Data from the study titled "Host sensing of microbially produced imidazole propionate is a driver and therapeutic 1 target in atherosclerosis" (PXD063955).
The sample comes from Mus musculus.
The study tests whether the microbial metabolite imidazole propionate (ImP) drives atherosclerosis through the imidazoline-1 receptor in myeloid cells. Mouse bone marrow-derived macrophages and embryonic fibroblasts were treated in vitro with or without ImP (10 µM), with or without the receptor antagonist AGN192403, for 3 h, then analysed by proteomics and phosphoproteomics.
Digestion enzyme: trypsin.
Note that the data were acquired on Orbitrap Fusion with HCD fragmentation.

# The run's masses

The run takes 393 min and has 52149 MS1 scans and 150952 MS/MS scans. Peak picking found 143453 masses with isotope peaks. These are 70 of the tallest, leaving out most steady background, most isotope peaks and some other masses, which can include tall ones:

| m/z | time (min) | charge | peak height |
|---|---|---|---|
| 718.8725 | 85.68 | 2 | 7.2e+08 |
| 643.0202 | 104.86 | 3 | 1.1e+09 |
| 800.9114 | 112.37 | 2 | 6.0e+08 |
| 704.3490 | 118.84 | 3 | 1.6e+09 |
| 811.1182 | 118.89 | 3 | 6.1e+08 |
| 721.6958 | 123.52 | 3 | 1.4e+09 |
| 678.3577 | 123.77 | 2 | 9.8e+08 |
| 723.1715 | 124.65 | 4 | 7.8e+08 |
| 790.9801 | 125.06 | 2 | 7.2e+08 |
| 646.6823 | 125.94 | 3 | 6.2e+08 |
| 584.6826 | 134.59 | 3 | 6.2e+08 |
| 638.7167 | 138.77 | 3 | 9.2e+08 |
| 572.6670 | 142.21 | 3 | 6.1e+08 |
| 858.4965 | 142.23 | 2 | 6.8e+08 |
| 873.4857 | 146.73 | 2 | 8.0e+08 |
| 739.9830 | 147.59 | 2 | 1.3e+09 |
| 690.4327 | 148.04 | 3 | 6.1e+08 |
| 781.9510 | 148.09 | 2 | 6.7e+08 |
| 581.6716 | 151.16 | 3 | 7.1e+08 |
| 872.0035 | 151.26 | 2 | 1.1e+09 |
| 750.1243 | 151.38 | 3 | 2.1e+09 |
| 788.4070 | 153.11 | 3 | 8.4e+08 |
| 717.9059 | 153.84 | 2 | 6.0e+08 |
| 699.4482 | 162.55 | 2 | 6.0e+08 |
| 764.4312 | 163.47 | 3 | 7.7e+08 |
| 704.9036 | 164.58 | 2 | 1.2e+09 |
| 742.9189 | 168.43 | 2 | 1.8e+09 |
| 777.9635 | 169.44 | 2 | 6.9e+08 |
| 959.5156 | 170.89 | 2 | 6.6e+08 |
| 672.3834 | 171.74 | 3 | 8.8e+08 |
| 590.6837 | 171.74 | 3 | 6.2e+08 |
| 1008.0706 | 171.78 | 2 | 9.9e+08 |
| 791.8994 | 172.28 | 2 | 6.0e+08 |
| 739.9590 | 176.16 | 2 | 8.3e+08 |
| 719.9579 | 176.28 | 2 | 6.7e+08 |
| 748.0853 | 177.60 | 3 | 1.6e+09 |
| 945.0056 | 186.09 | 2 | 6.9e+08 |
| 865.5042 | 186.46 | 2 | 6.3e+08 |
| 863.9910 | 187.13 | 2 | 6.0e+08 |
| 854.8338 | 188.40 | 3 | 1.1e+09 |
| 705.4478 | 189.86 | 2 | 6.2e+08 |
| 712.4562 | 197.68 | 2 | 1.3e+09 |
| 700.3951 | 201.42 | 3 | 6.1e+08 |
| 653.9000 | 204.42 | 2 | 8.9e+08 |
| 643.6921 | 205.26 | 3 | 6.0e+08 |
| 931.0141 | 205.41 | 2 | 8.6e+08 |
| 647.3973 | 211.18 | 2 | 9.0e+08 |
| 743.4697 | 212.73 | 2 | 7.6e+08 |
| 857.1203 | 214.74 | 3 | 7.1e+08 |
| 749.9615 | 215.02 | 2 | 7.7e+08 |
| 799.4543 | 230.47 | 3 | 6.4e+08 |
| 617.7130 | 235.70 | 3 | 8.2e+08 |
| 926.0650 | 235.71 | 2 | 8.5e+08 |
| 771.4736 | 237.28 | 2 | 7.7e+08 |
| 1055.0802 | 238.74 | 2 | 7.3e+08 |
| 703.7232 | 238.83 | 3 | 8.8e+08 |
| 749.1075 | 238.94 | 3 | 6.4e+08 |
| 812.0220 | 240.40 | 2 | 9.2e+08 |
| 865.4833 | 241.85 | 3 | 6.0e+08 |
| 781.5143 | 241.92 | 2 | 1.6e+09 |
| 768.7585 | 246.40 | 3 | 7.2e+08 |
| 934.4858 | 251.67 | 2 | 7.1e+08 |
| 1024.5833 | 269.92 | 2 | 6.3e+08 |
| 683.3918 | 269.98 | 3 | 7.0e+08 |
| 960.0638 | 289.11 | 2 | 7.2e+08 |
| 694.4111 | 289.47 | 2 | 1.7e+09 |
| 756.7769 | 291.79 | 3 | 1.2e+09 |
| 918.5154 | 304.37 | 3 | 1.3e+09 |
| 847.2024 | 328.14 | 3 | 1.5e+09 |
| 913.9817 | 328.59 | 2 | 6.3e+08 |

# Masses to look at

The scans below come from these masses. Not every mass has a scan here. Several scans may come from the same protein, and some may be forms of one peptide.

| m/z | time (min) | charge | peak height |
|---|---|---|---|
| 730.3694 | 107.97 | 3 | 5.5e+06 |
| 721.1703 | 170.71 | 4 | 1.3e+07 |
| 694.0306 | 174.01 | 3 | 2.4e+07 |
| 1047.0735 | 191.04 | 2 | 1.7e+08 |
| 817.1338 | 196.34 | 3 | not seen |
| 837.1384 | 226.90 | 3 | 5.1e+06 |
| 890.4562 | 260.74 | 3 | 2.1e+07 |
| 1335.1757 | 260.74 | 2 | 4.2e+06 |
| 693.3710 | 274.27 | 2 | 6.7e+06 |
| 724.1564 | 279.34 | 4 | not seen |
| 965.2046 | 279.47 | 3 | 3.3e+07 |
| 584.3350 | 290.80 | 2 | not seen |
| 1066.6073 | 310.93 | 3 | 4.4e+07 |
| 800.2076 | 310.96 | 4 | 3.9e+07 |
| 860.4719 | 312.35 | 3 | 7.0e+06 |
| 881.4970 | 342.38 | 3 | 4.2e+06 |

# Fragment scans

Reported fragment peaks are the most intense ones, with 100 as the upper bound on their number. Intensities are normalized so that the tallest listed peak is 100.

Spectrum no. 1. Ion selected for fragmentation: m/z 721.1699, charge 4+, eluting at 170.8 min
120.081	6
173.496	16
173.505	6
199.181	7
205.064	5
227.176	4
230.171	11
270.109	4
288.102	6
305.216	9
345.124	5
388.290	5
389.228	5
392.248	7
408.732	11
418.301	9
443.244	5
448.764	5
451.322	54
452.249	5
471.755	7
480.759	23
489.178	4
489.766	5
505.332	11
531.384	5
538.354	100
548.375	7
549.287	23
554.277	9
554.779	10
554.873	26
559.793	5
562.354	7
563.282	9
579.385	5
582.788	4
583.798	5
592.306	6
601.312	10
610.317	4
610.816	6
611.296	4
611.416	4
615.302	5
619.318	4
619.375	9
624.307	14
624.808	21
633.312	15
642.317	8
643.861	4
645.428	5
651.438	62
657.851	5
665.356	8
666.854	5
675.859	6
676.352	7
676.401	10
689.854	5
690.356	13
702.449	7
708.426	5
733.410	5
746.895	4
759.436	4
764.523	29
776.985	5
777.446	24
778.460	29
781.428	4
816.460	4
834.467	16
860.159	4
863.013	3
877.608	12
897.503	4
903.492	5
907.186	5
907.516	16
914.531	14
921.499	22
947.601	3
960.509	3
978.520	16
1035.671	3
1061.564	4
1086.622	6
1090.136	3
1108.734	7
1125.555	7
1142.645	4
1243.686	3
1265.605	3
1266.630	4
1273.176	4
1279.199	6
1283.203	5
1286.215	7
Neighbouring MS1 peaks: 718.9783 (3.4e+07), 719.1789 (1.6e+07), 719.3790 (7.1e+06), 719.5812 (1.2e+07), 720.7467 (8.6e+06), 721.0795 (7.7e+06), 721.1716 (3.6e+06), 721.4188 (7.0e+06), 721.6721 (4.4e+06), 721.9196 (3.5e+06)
ID: [TMTpro]-LLNGPDVETGTSTAIPQK[TMTpro]K[TMTpro] (0.90)
Source protein: Putative divalent cation/proton antiporter TMEM165 (Tmem165, P52875)
Interpreted peaks:
* 305.216 = intact tag
* 418.301 = b1
* 451.322 = y1
* 531.384 = b2
* 554.873 = y4^2+
* 611.416 = y5^2+
* 645.428 = b3
* 702.449 = b4
* 897.503 = b6-NH3
* 914.531 = b6
* 1108.734 = y4
* 1142.645 = b8
* 1243.686 = b9

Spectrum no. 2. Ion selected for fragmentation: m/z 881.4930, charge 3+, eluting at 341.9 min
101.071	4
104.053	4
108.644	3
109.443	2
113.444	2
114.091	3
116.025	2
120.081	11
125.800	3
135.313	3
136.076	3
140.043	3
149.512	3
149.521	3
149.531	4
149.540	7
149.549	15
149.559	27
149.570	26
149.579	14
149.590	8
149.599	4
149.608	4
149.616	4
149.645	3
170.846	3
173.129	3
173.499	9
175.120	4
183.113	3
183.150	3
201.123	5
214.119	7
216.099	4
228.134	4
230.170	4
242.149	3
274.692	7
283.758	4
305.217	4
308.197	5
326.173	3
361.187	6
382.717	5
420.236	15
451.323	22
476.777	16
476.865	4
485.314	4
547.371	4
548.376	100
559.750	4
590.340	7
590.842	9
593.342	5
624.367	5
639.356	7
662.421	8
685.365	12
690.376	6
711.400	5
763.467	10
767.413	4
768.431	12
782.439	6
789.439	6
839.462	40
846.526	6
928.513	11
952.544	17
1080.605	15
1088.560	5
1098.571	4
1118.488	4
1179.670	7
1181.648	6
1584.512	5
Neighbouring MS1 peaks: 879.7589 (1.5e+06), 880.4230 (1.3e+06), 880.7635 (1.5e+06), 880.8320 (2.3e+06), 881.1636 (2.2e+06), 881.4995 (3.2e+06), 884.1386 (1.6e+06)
ID: unknown

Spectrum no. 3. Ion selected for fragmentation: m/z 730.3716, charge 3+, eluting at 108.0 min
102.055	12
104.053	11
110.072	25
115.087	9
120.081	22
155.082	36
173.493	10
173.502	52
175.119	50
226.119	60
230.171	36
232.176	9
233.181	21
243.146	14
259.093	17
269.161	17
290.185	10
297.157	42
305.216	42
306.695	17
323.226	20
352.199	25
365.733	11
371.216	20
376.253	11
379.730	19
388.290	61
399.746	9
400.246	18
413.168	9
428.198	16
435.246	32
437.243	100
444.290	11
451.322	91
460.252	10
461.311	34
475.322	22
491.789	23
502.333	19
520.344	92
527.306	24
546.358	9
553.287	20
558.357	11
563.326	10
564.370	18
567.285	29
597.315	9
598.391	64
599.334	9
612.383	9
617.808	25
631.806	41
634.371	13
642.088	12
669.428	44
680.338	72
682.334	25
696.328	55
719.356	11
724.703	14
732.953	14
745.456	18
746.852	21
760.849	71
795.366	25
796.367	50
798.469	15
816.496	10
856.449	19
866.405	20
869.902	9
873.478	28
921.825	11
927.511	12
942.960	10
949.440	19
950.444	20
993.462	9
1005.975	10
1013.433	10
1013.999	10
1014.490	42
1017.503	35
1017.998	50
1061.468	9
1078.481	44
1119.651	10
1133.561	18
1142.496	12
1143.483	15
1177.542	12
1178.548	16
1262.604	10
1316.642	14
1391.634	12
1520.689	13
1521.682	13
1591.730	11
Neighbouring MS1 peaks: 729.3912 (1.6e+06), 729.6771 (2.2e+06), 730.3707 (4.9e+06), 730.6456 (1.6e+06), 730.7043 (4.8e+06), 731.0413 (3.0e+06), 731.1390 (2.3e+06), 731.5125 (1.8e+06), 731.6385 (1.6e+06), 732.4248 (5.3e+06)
ID: [TMTpro]-RPAEDMEEEQ[Deamidated]AFK[TMTpro] (0.99)
Source protein: Heterogeneous nuclear ribonucleoprotein K (Hnrnpk, P61979)
Interpreted peaks:
* 102.055 = Imm-E
* 104.053 = Imm-M
* 120.081 = Imm-F
* 305.216 = intact tag
* 306.695 = b3-NH3^2+
* 371.216 = b4-NH3^2+
* 379.730 = b4^2+
* 413.168 = int PAED
* 437.243 = b5^2+
* 451.322 = y1
* 567.285 = b7^2+
* 598.391 = y2
* 612.383 = b3-NH3
* 631.806 = b8^2+
* 669.428 = y3
* 696.328 = b9^2+
* 724.703 = precursor-NH3^3+
* 760.849 = b10^2+
* 796.367 = b11^2+
* 798.469 = y4
* 856.449 = b5-NH3
* 869.902 = b12^2+
* 873.478 = b5
* 927.511 = y5
* 1133.561 = b7
* 1262.604 = b8
* 1316.642 = y8
* 1520.689 = b10
* 1521.682 = b10 isotope
* 1591.730 = b11

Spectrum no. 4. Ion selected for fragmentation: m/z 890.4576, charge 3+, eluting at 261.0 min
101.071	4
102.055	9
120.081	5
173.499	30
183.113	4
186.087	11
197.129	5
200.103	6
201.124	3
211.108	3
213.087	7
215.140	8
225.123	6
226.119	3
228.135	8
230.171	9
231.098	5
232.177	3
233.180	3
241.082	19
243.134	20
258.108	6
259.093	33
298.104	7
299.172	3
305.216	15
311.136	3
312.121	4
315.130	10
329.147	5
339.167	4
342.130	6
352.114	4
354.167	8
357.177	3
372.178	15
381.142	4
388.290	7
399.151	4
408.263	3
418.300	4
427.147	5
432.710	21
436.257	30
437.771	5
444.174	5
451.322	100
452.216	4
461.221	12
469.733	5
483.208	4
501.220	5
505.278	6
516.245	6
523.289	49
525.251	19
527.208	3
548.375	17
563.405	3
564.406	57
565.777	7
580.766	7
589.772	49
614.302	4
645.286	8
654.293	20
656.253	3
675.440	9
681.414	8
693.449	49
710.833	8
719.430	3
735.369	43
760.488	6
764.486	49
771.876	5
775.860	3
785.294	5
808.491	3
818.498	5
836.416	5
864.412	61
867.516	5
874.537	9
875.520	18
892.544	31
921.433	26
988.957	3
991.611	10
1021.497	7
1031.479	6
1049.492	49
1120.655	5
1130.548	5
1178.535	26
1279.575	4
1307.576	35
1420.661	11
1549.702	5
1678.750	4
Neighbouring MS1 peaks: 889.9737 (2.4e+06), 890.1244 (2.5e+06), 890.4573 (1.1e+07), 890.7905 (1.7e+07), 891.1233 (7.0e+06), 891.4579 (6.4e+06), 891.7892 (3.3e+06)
ID: [TMTpro]-MSPDEGQEELEEVQAELK[TMTpro] (0.99)
Source protein: Putative divalent cation/proton antiporter TMEM165 (Tmem165, P52875)
Interpreted peaks:
* 101.071 = Imm-Q
* 102.055 = Imm-E
* 186.087 = int GQ
* 200.103 = int QA
* 213.087 = int PD
* 215.140 = int EL-CO
* 225.123 = int EL-H2O
* 228.135 = int VQ
* 231.098 = int EE-CO
* 241.082 = int EE-H2O
* 243.134 = int EL
* 258.108 = int QE
* 259.093 = int EE
* 299.172 = int VQA
* 305.216 = intact tag
* 311.136 = int QAE-H2O
* 315.130 = int EGQ
* 329.147 = int QAE
* 339.167 = int EVQ-H2O
* 342.130 = int PDE
* 354.167 = int EEL-H2O
* 357.177 = int EVQ
* 372.178 = int EEL
* 399.151 = int PDEG
* 408.263 = a1
* 436.257 = b1
* 437.771 = y5-H2O^2+
* 444.174 = int EGQE
* 451.322 = y1
* 501.220 = int EELE
* 505.278 = b2-H2O
* 523.289 = b2
* 527.208 = int PDEGQ
* 564.406 = y2
* 656.253 = int PDEGQE
* 675.440 = y3-H2O
* 693.449 = y3
* 735.369 = b4
* 764.486 = y4
* 836.416 = a5
* 864.412 = b5
* 874.537 = y5-H2O
* 875.520 = y5-NH3
* 892.544 = y5
* 921.433 = b6
* 991.611 = y6
* 1021.497 = a7
* 1031.479 = b7-H2O
* 1049.492 = b7
* 1120.655 = y7
* 1178.535 = b8
* 1279.575 = a9
* 1307.576 = b9
* 1420.661 = b10
* 1549.702 = b11
* 1678.750 = b12

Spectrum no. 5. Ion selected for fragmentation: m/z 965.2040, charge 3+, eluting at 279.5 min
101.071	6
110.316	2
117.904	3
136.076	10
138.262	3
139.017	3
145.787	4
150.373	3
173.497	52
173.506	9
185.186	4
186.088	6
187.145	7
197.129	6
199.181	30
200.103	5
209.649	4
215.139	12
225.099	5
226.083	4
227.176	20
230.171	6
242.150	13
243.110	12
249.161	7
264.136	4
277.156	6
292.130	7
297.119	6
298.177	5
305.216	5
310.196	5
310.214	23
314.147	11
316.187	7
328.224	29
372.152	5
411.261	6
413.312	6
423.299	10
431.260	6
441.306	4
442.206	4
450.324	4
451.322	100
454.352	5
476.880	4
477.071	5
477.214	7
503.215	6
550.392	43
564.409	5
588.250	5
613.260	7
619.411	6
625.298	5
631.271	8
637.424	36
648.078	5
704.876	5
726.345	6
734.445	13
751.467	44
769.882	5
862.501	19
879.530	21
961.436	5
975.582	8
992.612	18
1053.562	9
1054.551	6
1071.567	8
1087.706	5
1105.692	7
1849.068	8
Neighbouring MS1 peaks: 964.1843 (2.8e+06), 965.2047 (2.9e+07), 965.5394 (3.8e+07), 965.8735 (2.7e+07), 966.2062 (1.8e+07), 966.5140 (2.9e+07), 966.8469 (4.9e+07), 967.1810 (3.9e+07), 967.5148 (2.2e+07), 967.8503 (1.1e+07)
ID: IITITGTQDQIQNAQYLLQNSVK[TMTpro] (0.99)
Source protein: Heterogeneous nuclear ribonucleoprotein K (Hnrnpk, P61979)
Interpreted peaks:
* 101.071 = Imm-Q
* 136.076 = Imm-Y
* 186.088 = int NA
* 187.145 = int IT-CO
* 197.129 = int IT-H2O
* 199.181 = a2
* 200.103 = int AQ
* 215.139 = int IT
* 227.176 = b2
* 242.150 = int QI
* 243.110 = int QN
* 249.161 = int YL-CO
* 264.136 = int QY-CO
* 277.156 = int YL
* 292.130 = int QY
* 298.177 = int TIT-H2O
* 305.216 = intact tag
* 310.214 = b3-H2O
* 314.147 = int QNA
* 316.187 = int TIT
* 328.224 = b3
* 372.152 = int QDQ
* 413.312 = a4
* 423.299 = b4-H2O
* 431.260 = y5-H2O^2+
* 441.306 = b4
* 442.206 = int QNAQ
* 451.322 = y1
* 477.214 = int NAQY
* 550.392 = y2
* 619.411 = y3-H2O
* 637.424 = y3
* 734.445 = y4-NH3
* 751.467 = y4
* 862.501 = y5-NH3
* 879.530 = y5
* 975.582 = y6-NH3
* 992.612 = y6
* 1053.562 = b10-H2O
* 1054.551 = b10-NH3
* 1071.567 = b10
* 1105.692 = y7

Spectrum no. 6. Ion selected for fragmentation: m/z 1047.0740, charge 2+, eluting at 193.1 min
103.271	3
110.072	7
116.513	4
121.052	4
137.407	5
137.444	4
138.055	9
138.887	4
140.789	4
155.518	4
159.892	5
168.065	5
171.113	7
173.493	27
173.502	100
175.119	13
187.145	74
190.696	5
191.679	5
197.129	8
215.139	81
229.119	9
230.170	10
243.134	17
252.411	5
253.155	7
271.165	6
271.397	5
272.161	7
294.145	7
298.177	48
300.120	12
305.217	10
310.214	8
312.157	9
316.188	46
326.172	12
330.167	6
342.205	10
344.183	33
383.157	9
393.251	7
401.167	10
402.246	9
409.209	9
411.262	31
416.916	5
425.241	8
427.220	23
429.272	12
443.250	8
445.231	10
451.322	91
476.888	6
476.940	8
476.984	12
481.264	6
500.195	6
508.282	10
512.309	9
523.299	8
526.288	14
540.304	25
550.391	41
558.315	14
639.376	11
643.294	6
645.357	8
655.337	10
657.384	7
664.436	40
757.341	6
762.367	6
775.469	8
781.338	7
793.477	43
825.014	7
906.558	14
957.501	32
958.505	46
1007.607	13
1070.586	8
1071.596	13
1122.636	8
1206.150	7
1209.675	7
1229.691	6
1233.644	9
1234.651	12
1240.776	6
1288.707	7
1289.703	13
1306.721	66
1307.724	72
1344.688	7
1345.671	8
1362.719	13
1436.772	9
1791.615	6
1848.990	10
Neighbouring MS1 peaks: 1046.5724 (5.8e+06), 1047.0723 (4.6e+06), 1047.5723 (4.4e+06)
ID: unknown

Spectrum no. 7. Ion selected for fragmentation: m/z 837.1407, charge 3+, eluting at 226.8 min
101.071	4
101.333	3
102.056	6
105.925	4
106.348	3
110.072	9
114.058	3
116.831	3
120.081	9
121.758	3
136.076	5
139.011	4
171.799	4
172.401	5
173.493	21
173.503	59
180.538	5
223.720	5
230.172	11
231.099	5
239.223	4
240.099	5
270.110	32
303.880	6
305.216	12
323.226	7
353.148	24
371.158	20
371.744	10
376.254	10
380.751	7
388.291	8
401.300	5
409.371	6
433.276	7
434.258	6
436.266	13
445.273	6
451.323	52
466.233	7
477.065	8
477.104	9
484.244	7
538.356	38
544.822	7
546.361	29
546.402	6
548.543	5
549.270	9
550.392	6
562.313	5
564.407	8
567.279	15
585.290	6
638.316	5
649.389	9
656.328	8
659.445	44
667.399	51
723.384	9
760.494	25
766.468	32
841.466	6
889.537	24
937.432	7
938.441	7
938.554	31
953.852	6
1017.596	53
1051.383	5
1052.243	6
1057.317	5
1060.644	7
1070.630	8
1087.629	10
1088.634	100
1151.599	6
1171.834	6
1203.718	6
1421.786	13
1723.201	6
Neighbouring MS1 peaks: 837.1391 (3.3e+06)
ID: [TMTpro]-AGLLTEQAPGDTLTAVESK[TMTpro] (0.99)
Source protein: Vacuolar protein sorting-associated protein 33B (Vps33b, P59016)
Interpreted peaks:
* 101.071 = Imm-Q
* 102.056 = Imm-E
* 231.099 = int TE
* 270.110 = int PGD
* 305.216 = intact tag
* 371.158 = int PGDT
* 376.254 = b1
* 433.276 = b2
* 451.323 = y1
* 484.244 = int PGDTL
* 538.356 = y2
* 546.361 = b3
* 585.290 = int PGDTLT
* 649.389 = y3-H2O
* 659.445 = b4
* 667.399 = y3
* 760.494 = b5
* 766.468 = y4
* 889.537 = b6
* 938.554 = y6
* 1017.596 = b7
* 1060.644 = a8
* 1070.630 = b8-H2O
* 1088.634 = b8
* 1421.786 = y11

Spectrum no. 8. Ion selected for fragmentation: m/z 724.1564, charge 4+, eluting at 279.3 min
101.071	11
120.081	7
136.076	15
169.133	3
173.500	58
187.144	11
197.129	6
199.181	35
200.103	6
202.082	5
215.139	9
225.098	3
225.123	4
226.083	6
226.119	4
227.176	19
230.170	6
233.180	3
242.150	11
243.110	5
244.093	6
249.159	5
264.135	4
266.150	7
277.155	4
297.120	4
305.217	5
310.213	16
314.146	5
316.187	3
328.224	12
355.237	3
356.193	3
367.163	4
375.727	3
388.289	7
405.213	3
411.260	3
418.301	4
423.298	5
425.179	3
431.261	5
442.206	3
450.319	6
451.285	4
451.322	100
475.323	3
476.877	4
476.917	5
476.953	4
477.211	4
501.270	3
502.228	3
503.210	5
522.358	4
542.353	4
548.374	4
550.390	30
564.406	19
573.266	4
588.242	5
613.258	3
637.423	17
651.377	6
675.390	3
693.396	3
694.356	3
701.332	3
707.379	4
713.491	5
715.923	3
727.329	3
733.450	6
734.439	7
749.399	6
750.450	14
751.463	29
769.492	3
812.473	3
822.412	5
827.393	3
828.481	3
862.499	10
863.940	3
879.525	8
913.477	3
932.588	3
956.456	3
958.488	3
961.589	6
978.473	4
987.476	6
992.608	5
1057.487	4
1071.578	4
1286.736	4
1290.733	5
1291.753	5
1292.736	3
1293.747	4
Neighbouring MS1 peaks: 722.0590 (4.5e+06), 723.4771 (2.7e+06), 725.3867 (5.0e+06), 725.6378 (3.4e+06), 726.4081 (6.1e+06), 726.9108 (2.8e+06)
The same neutral mass as scan 5, at another charge and at about the same time. Shared peaks include that scan's b3, b10, y1, y2, y3, y4, y5 and y6.
ID: IITITGTQDQIQNAQYLLQNSVK[TMTpro] (0.99)
Source protein: Heterogeneous nuclear ribonucleoprotein K (Hnrnpk, P61979)
Interpreted peaks:
* 101.071 = Imm-Q
* 136.076 = Imm-Y
* 187.144 = int IT-CO
* 197.129 = int IT-H2O
* 199.181 = a2
* 200.103 = int AQ
* 202.082 = int NS
* 215.139 = int IT
* 227.176 = b2
* 242.150 = int QI
* 243.110 = int QN
* 244.093 = int QD
* 249.159 = int YL-CO
* 277.155 = int YL
* 305.217 = intact tag
* 310.213 = b3-H2O
* 314.146 = int QNA
* 316.187 = int TIT
* 328.224 = b3
* 355.237 = int LLQ
* 356.193 = int IQN
* 405.213 = int QYL
* 423.298 = b4-H2O
* 431.261 = y5-H2O^2+
* 442.206 = int QNAQ
* 451.322 = y1
* 477.211 = int NAQY
* 542.353 = b5
* 550.390 = y2
* 637.423 = y3
* 733.450 = y4-H2O
* 751.463 = y4
* 828.481 = b8
* 862.499 = y5-NH3
* 879.525 = y5
* 992.608 = y6
* 1071.578 = b10

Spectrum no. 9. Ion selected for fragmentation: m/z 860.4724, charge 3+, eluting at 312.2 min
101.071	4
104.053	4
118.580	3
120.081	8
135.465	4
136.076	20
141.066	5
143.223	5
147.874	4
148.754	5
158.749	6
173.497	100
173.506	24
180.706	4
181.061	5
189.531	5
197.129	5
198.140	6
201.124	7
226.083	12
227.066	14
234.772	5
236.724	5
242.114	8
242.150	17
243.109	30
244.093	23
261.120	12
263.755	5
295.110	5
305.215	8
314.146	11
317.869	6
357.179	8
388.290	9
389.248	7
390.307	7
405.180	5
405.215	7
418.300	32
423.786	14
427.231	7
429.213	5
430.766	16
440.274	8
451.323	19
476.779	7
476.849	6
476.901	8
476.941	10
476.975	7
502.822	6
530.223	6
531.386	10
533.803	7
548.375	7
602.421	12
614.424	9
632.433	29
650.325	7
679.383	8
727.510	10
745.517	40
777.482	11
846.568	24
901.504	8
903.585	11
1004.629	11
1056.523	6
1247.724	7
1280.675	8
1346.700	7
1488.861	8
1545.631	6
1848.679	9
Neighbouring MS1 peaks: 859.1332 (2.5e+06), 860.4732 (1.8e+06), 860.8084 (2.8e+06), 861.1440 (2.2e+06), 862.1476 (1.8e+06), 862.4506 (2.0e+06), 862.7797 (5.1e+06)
ID: [TMTpro]-IITITGTQDQIQNAQYLLQN (0.99)
Source protein: Heterogeneous nuclear ribonucleoprotein K (Hnrnpk, P61979)
Interpreted peaks:
* 101.071 = Imm-Q
* 136.076 = Imm-Y
* 243.109 = y2-H2O
* 244.093 = y2-NH3
* 261.120 = y2
* 305.215 = intact tag
* 314.146 = int QNA
* 357.179 = y3-NH3
* 390.307 = a1
* 405.215 = int QYL
* 418.300 = b1
* 427.231 = int IQNA
* 531.386 = b2
* 614.424 = b3-H2O
* 632.433 = b3
* 727.510 = b4-H2O
* 745.517 = b4
* 846.568 = b5
* 903.585 = b6
* 1004.629 = b7
* 1247.724 = b9
* 1488.861 = b11

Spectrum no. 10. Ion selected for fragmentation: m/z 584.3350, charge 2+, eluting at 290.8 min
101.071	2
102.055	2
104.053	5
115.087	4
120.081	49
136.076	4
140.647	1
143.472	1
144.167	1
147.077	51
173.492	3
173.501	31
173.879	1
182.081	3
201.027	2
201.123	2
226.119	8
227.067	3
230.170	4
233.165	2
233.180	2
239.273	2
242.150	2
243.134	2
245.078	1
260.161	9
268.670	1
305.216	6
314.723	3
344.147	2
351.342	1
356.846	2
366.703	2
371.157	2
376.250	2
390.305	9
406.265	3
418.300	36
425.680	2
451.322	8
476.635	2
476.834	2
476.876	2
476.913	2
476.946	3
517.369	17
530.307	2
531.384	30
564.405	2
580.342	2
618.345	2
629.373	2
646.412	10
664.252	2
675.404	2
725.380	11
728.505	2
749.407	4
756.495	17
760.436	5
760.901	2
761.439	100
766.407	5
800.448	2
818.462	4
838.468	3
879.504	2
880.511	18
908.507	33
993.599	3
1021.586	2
ID: [TMTpro]-LVEDFLQ (0.98)
Source protein: Serine hydrolase BPHL (Bphl, Q8R164)
Interpreted peaks:
* 101.071 = Imm-Q
* 102.055 = Imm-E
* 120.081 = Imm-F
* 147.077 = y1
* 227.067 = int ED-H2O
* 242.150 = y2-H2O
* 243.134 = y2-NH3
* 245.078 = int ED
* 260.161 = y2
* 305.216 = intact tag
* 344.147 = int VED
* 390.305 = a1
* 418.300 = b1
* 517.369 = b2
* 646.412 = b3
* 761.439 = b4
* 880.511 = a5
* 908.507 = b5
* 993.599 = a6
* 1021.586 = b6

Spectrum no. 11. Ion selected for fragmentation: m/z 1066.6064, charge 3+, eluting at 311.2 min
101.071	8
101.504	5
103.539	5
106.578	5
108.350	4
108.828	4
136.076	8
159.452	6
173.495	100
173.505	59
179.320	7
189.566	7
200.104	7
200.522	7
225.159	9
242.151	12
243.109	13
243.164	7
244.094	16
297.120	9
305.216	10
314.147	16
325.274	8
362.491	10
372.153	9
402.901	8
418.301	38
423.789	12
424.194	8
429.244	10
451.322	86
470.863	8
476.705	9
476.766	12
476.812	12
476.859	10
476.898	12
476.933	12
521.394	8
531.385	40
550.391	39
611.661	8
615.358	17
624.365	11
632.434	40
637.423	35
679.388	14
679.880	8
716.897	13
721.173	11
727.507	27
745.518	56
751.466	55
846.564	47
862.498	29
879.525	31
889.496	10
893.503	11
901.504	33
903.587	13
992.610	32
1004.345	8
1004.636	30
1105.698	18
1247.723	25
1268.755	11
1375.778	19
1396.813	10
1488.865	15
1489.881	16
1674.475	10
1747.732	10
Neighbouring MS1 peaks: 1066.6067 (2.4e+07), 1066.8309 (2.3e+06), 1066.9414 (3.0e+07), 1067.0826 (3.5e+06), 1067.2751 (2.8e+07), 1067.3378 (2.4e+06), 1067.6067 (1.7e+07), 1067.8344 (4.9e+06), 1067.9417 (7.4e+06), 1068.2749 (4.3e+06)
Relative to scan 8, this peptide measures about 304.20 Da heavier. The peaks in common include that scan's y1, y2, y3, y4, y5 and y6. Moved by the same mass: that scan's b2 to 531.385, b3 to 632.434, b5 to 846.564, b10 to 1375.778.
ID: [TMTpro]-IITITGTQDQIQNAQYLLQNSVK[TMTpro] (0.99)
Source protein: Heterogeneous nuclear ribonucleoprotein K (Hnrnpk, P61979)
Interpreted peaks:
* 101.071 = Imm-Q
* 136.076 = Imm-Y
* 200.104 = int AQ
* 242.151 = int QI
* 243.109 = int QN
* 244.094 = int QD
* 305.216 = intact tag
* 314.147 = int QNA
* 372.153 = int QDQ
* 418.301 = b1
* 451.322 = y1
* 531.385 = b2
* 550.391 = y2
* 632.434 = b3
* 637.423 = y3
* 727.507 = b4-H2O
* 745.518 = b4
* 751.466 = y4
* 846.564 = b5
* 862.498 = y5-NH3
* 879.525 = y5
* 903.587 = b6
* 992.610 = y6
* 1004.636 = b7
* 1105.698 = y7
* 1247.723 = b9
* 1268.755 = y8
* 1375.778 = b10
* 1396.813 = y9
* 1488.865 = b11
* 1489.881 = b11 isotope

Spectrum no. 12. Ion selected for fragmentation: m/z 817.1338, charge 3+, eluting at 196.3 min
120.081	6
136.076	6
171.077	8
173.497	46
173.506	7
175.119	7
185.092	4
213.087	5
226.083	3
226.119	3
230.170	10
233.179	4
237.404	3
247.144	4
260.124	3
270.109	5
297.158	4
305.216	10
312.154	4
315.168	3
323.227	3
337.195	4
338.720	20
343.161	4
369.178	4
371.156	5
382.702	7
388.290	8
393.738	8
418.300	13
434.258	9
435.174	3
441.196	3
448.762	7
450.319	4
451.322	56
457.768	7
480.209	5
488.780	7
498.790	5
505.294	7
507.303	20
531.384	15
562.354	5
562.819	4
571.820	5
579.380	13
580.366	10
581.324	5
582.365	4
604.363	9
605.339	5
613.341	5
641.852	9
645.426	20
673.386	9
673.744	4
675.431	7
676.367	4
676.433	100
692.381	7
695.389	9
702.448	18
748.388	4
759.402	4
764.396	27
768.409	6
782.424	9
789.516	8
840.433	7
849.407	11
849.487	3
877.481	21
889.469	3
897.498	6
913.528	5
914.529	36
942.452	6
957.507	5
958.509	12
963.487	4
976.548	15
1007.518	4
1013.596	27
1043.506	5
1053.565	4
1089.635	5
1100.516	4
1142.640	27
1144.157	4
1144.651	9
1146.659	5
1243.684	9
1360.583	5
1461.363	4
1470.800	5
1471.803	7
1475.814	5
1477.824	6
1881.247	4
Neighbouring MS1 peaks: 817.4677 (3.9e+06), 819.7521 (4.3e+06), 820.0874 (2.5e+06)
Relative to scan 1, the neutral mass is about 432.27 Da lighter. The peaks in common include that scan's b1, b2, b3, b4, b6, b8, b9 and y1.
ID: [TMTpro]-LLNGPDVETGTSTAIPQK[TMTpro] (0.99)
Source protein: Putative divalent cation/proton antiporter TMEM165 (Tmem165, P52875)
Interpreted peaks:
* 260.124 = int TGT
* 270.109 = int GPD
* 305.216 = intact tag
* 312.154 = int PDV
* 338.720 = y3^2+
* 369.178 = int GPDV
* 418.300 = b1
* 441.196 = int PDVE
* 451.322 = y1
* 531.384 = b2
* 562.354 = y2-NH3
* 579.380 = y2
* 645.426 = b3
* 676.433 = y3
* 702.448 = b4
* 789.516 = y4
* 897.498 = b6-NH3
* 914.529 = b6
* 1013.596 = b7
* 1142.640 = b8
* 1243.684 = b9
Likely interfering peptide: [TMTpro]-EAVC[Carbamidomethyl]IVLSDDTC[Carbamidomethyl]SDEK[TMTpro] (3+, m/z 817.07): b2 505.294, y2 580.366, b3 604.363, y3 695.389, b4 764.396, y4 782.424, b5 877.481, y5 942.452, b6 976.548, y6 1043.506, b7 1089.635, y9 1360.583

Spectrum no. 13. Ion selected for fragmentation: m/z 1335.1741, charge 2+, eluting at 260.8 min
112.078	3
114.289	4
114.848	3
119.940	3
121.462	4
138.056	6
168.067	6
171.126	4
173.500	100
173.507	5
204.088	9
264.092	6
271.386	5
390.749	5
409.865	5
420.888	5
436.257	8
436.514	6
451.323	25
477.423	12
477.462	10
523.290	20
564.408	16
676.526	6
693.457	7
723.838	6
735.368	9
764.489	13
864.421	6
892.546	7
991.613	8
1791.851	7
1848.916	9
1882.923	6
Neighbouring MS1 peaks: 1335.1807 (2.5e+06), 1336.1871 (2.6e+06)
The same neutral mass as scan 4, at another charge and at about the same time. Shared peaks include that scan's b4, b5, y1, y2, y3, y4, y5 and y6.
ID: [TMTpro]-MSPDEGQEELEEVQAELK[TMTpro] (0.99)
Source protein: Putative divalent cation/proton antiporter TMEM165 (Tmem165, P52875)
Interpreted peaks:
* 436.257 = b1
* 451.323 = y1
* 523.290 = b2
* 564.408 = y2
* 693.457 = y3
* 735.368 = b4
* 764.489 = y4
* 864.421 = b5
* 892.546 = y5
* 991.613 = y6

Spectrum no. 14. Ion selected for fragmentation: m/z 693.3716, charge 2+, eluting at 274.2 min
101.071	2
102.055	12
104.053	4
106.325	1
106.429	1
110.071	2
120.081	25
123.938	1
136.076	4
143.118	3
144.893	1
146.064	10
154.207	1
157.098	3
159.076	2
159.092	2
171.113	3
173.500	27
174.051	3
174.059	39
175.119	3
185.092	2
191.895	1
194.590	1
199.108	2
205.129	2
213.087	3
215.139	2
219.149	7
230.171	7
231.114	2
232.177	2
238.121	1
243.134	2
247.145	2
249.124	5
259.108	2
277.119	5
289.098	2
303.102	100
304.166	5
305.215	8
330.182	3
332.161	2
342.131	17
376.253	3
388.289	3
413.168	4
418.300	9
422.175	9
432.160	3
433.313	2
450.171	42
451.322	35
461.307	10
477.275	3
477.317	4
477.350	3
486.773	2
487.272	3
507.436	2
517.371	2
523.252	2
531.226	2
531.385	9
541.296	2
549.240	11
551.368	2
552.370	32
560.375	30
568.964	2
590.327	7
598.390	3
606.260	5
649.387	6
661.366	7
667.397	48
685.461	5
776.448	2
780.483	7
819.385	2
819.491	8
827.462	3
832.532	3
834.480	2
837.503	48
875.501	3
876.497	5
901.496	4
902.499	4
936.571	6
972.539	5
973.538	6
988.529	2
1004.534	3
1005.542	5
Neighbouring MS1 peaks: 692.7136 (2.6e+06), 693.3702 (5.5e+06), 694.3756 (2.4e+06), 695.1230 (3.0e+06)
ID: [Acetyl]-MEFVLSADK[TMTpro] (0.95)
Source protein: Olfactory receptor (Or10ag57, Q8VGT9)
Interpreted peaks:
* 102.055 = Imm-E
* 104.053 = Imm-M
* 120.081 = Imm-F
* 146.064 = a1
* 159.076 = int SA
* 174.059 = b1
* 219.149 = int FV-CO
* 247.145 = int FV
* 249.124 = int EF-CO
* 259.108 = int EF-H2O
* 277.119 = int EF
* 303.102 = b2
* 305.215 = intact tag
* 422.175 = a3
* 432.160 = b3-H2O
* 433.313 = y1-H2O
* 450.171 = b3
* 451.322 = y1
* 531.226 = b4-H2O
* 549.240 = b4
* 819.491 = y5-H2O
* 837.503 = y5
* 936.571 = y6
Likely interfering peptide: [TMTpro]-GVVPEDAVETLAGSLGTR (3+, m/z 692.38): y1 175.119, b2 461.307, b3 560.375, y6 590.327, y7 661.366, y9 875.501, b6 901.496, b7 972.539, y10 1004.534

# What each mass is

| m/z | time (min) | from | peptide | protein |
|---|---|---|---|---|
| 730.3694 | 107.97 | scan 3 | [TMTpro]-RPAEDMEEEQ[Deamidated]AFK[TMTpro] | Hnrnpk |
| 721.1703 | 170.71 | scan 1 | [TMTpro]-LLNGPDVETGTSTAIPQK[TMTpro]K[TMTpro] | Tmem165 |
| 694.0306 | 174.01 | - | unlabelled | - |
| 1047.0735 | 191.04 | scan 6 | unlabelled | - |
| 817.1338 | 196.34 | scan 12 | [TMTpro]-LLNGPDVETGTSTAIPQK[TMTpro] | Tmem165 |
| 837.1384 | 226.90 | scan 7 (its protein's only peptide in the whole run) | [TMTpro]-AGLLTEQAPGDTLTAVESK[TMTpro] | Vps33b (rests on one peptide) |
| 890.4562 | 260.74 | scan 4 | [TMTpro]-MSPDEGQEELEEVQAELK[TMTpro] | Tmem165 |
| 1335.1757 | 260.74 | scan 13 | [TMTpro]-MSPDEGQEELEEVQAELK[TMTpro] | Tmem165 |
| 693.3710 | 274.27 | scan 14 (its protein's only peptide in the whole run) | [Acetyl]-MEFVLSADK[TMTpro] | Or10ag57 (rests on one peptide) |
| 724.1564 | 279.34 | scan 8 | IITITGTQDQIQNAQYLLQNSVK[TMTpro] | Hnrnpk |
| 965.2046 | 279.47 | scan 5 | IITITGTQDQIQNAQYLLQNSVK[TMTpro] | Hnrnpk |
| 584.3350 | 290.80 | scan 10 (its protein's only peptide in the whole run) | [TMTpro]-LVEDFLQ | Bphl (rests on one peptide) |
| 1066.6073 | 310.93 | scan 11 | [TMTpro]-IITITGTQDQIQNAQYLLQNSVK[TMTpro] | Hnrnpk |
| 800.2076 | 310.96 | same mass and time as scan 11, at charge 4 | [TMTpro]-IITITGTQDQIQNAQYLLQNSVK[TMTpro] | Hnrnpk |
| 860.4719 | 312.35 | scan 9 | [TMTpro]-IITITGTQDQIQNAQYLLQN | Hnrnpk |
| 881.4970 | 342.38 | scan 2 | unlabelled | - |

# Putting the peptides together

- Scans 1, 4, 12 and 13: 3 peptides of Putative divalent cation/proton antiporter TMEM165 (Tmem165, P52875). These scans cover residues 181-198 and 209-227 of its 323 residues.
- Scans 3, 5, 8, 9 and 11: 3 peptides of Heterogeneous nuclear ribonucleoprotein K (Hnrnpk, P61979). These scans cover residues 22-34 and 434-456 of its 463 residues.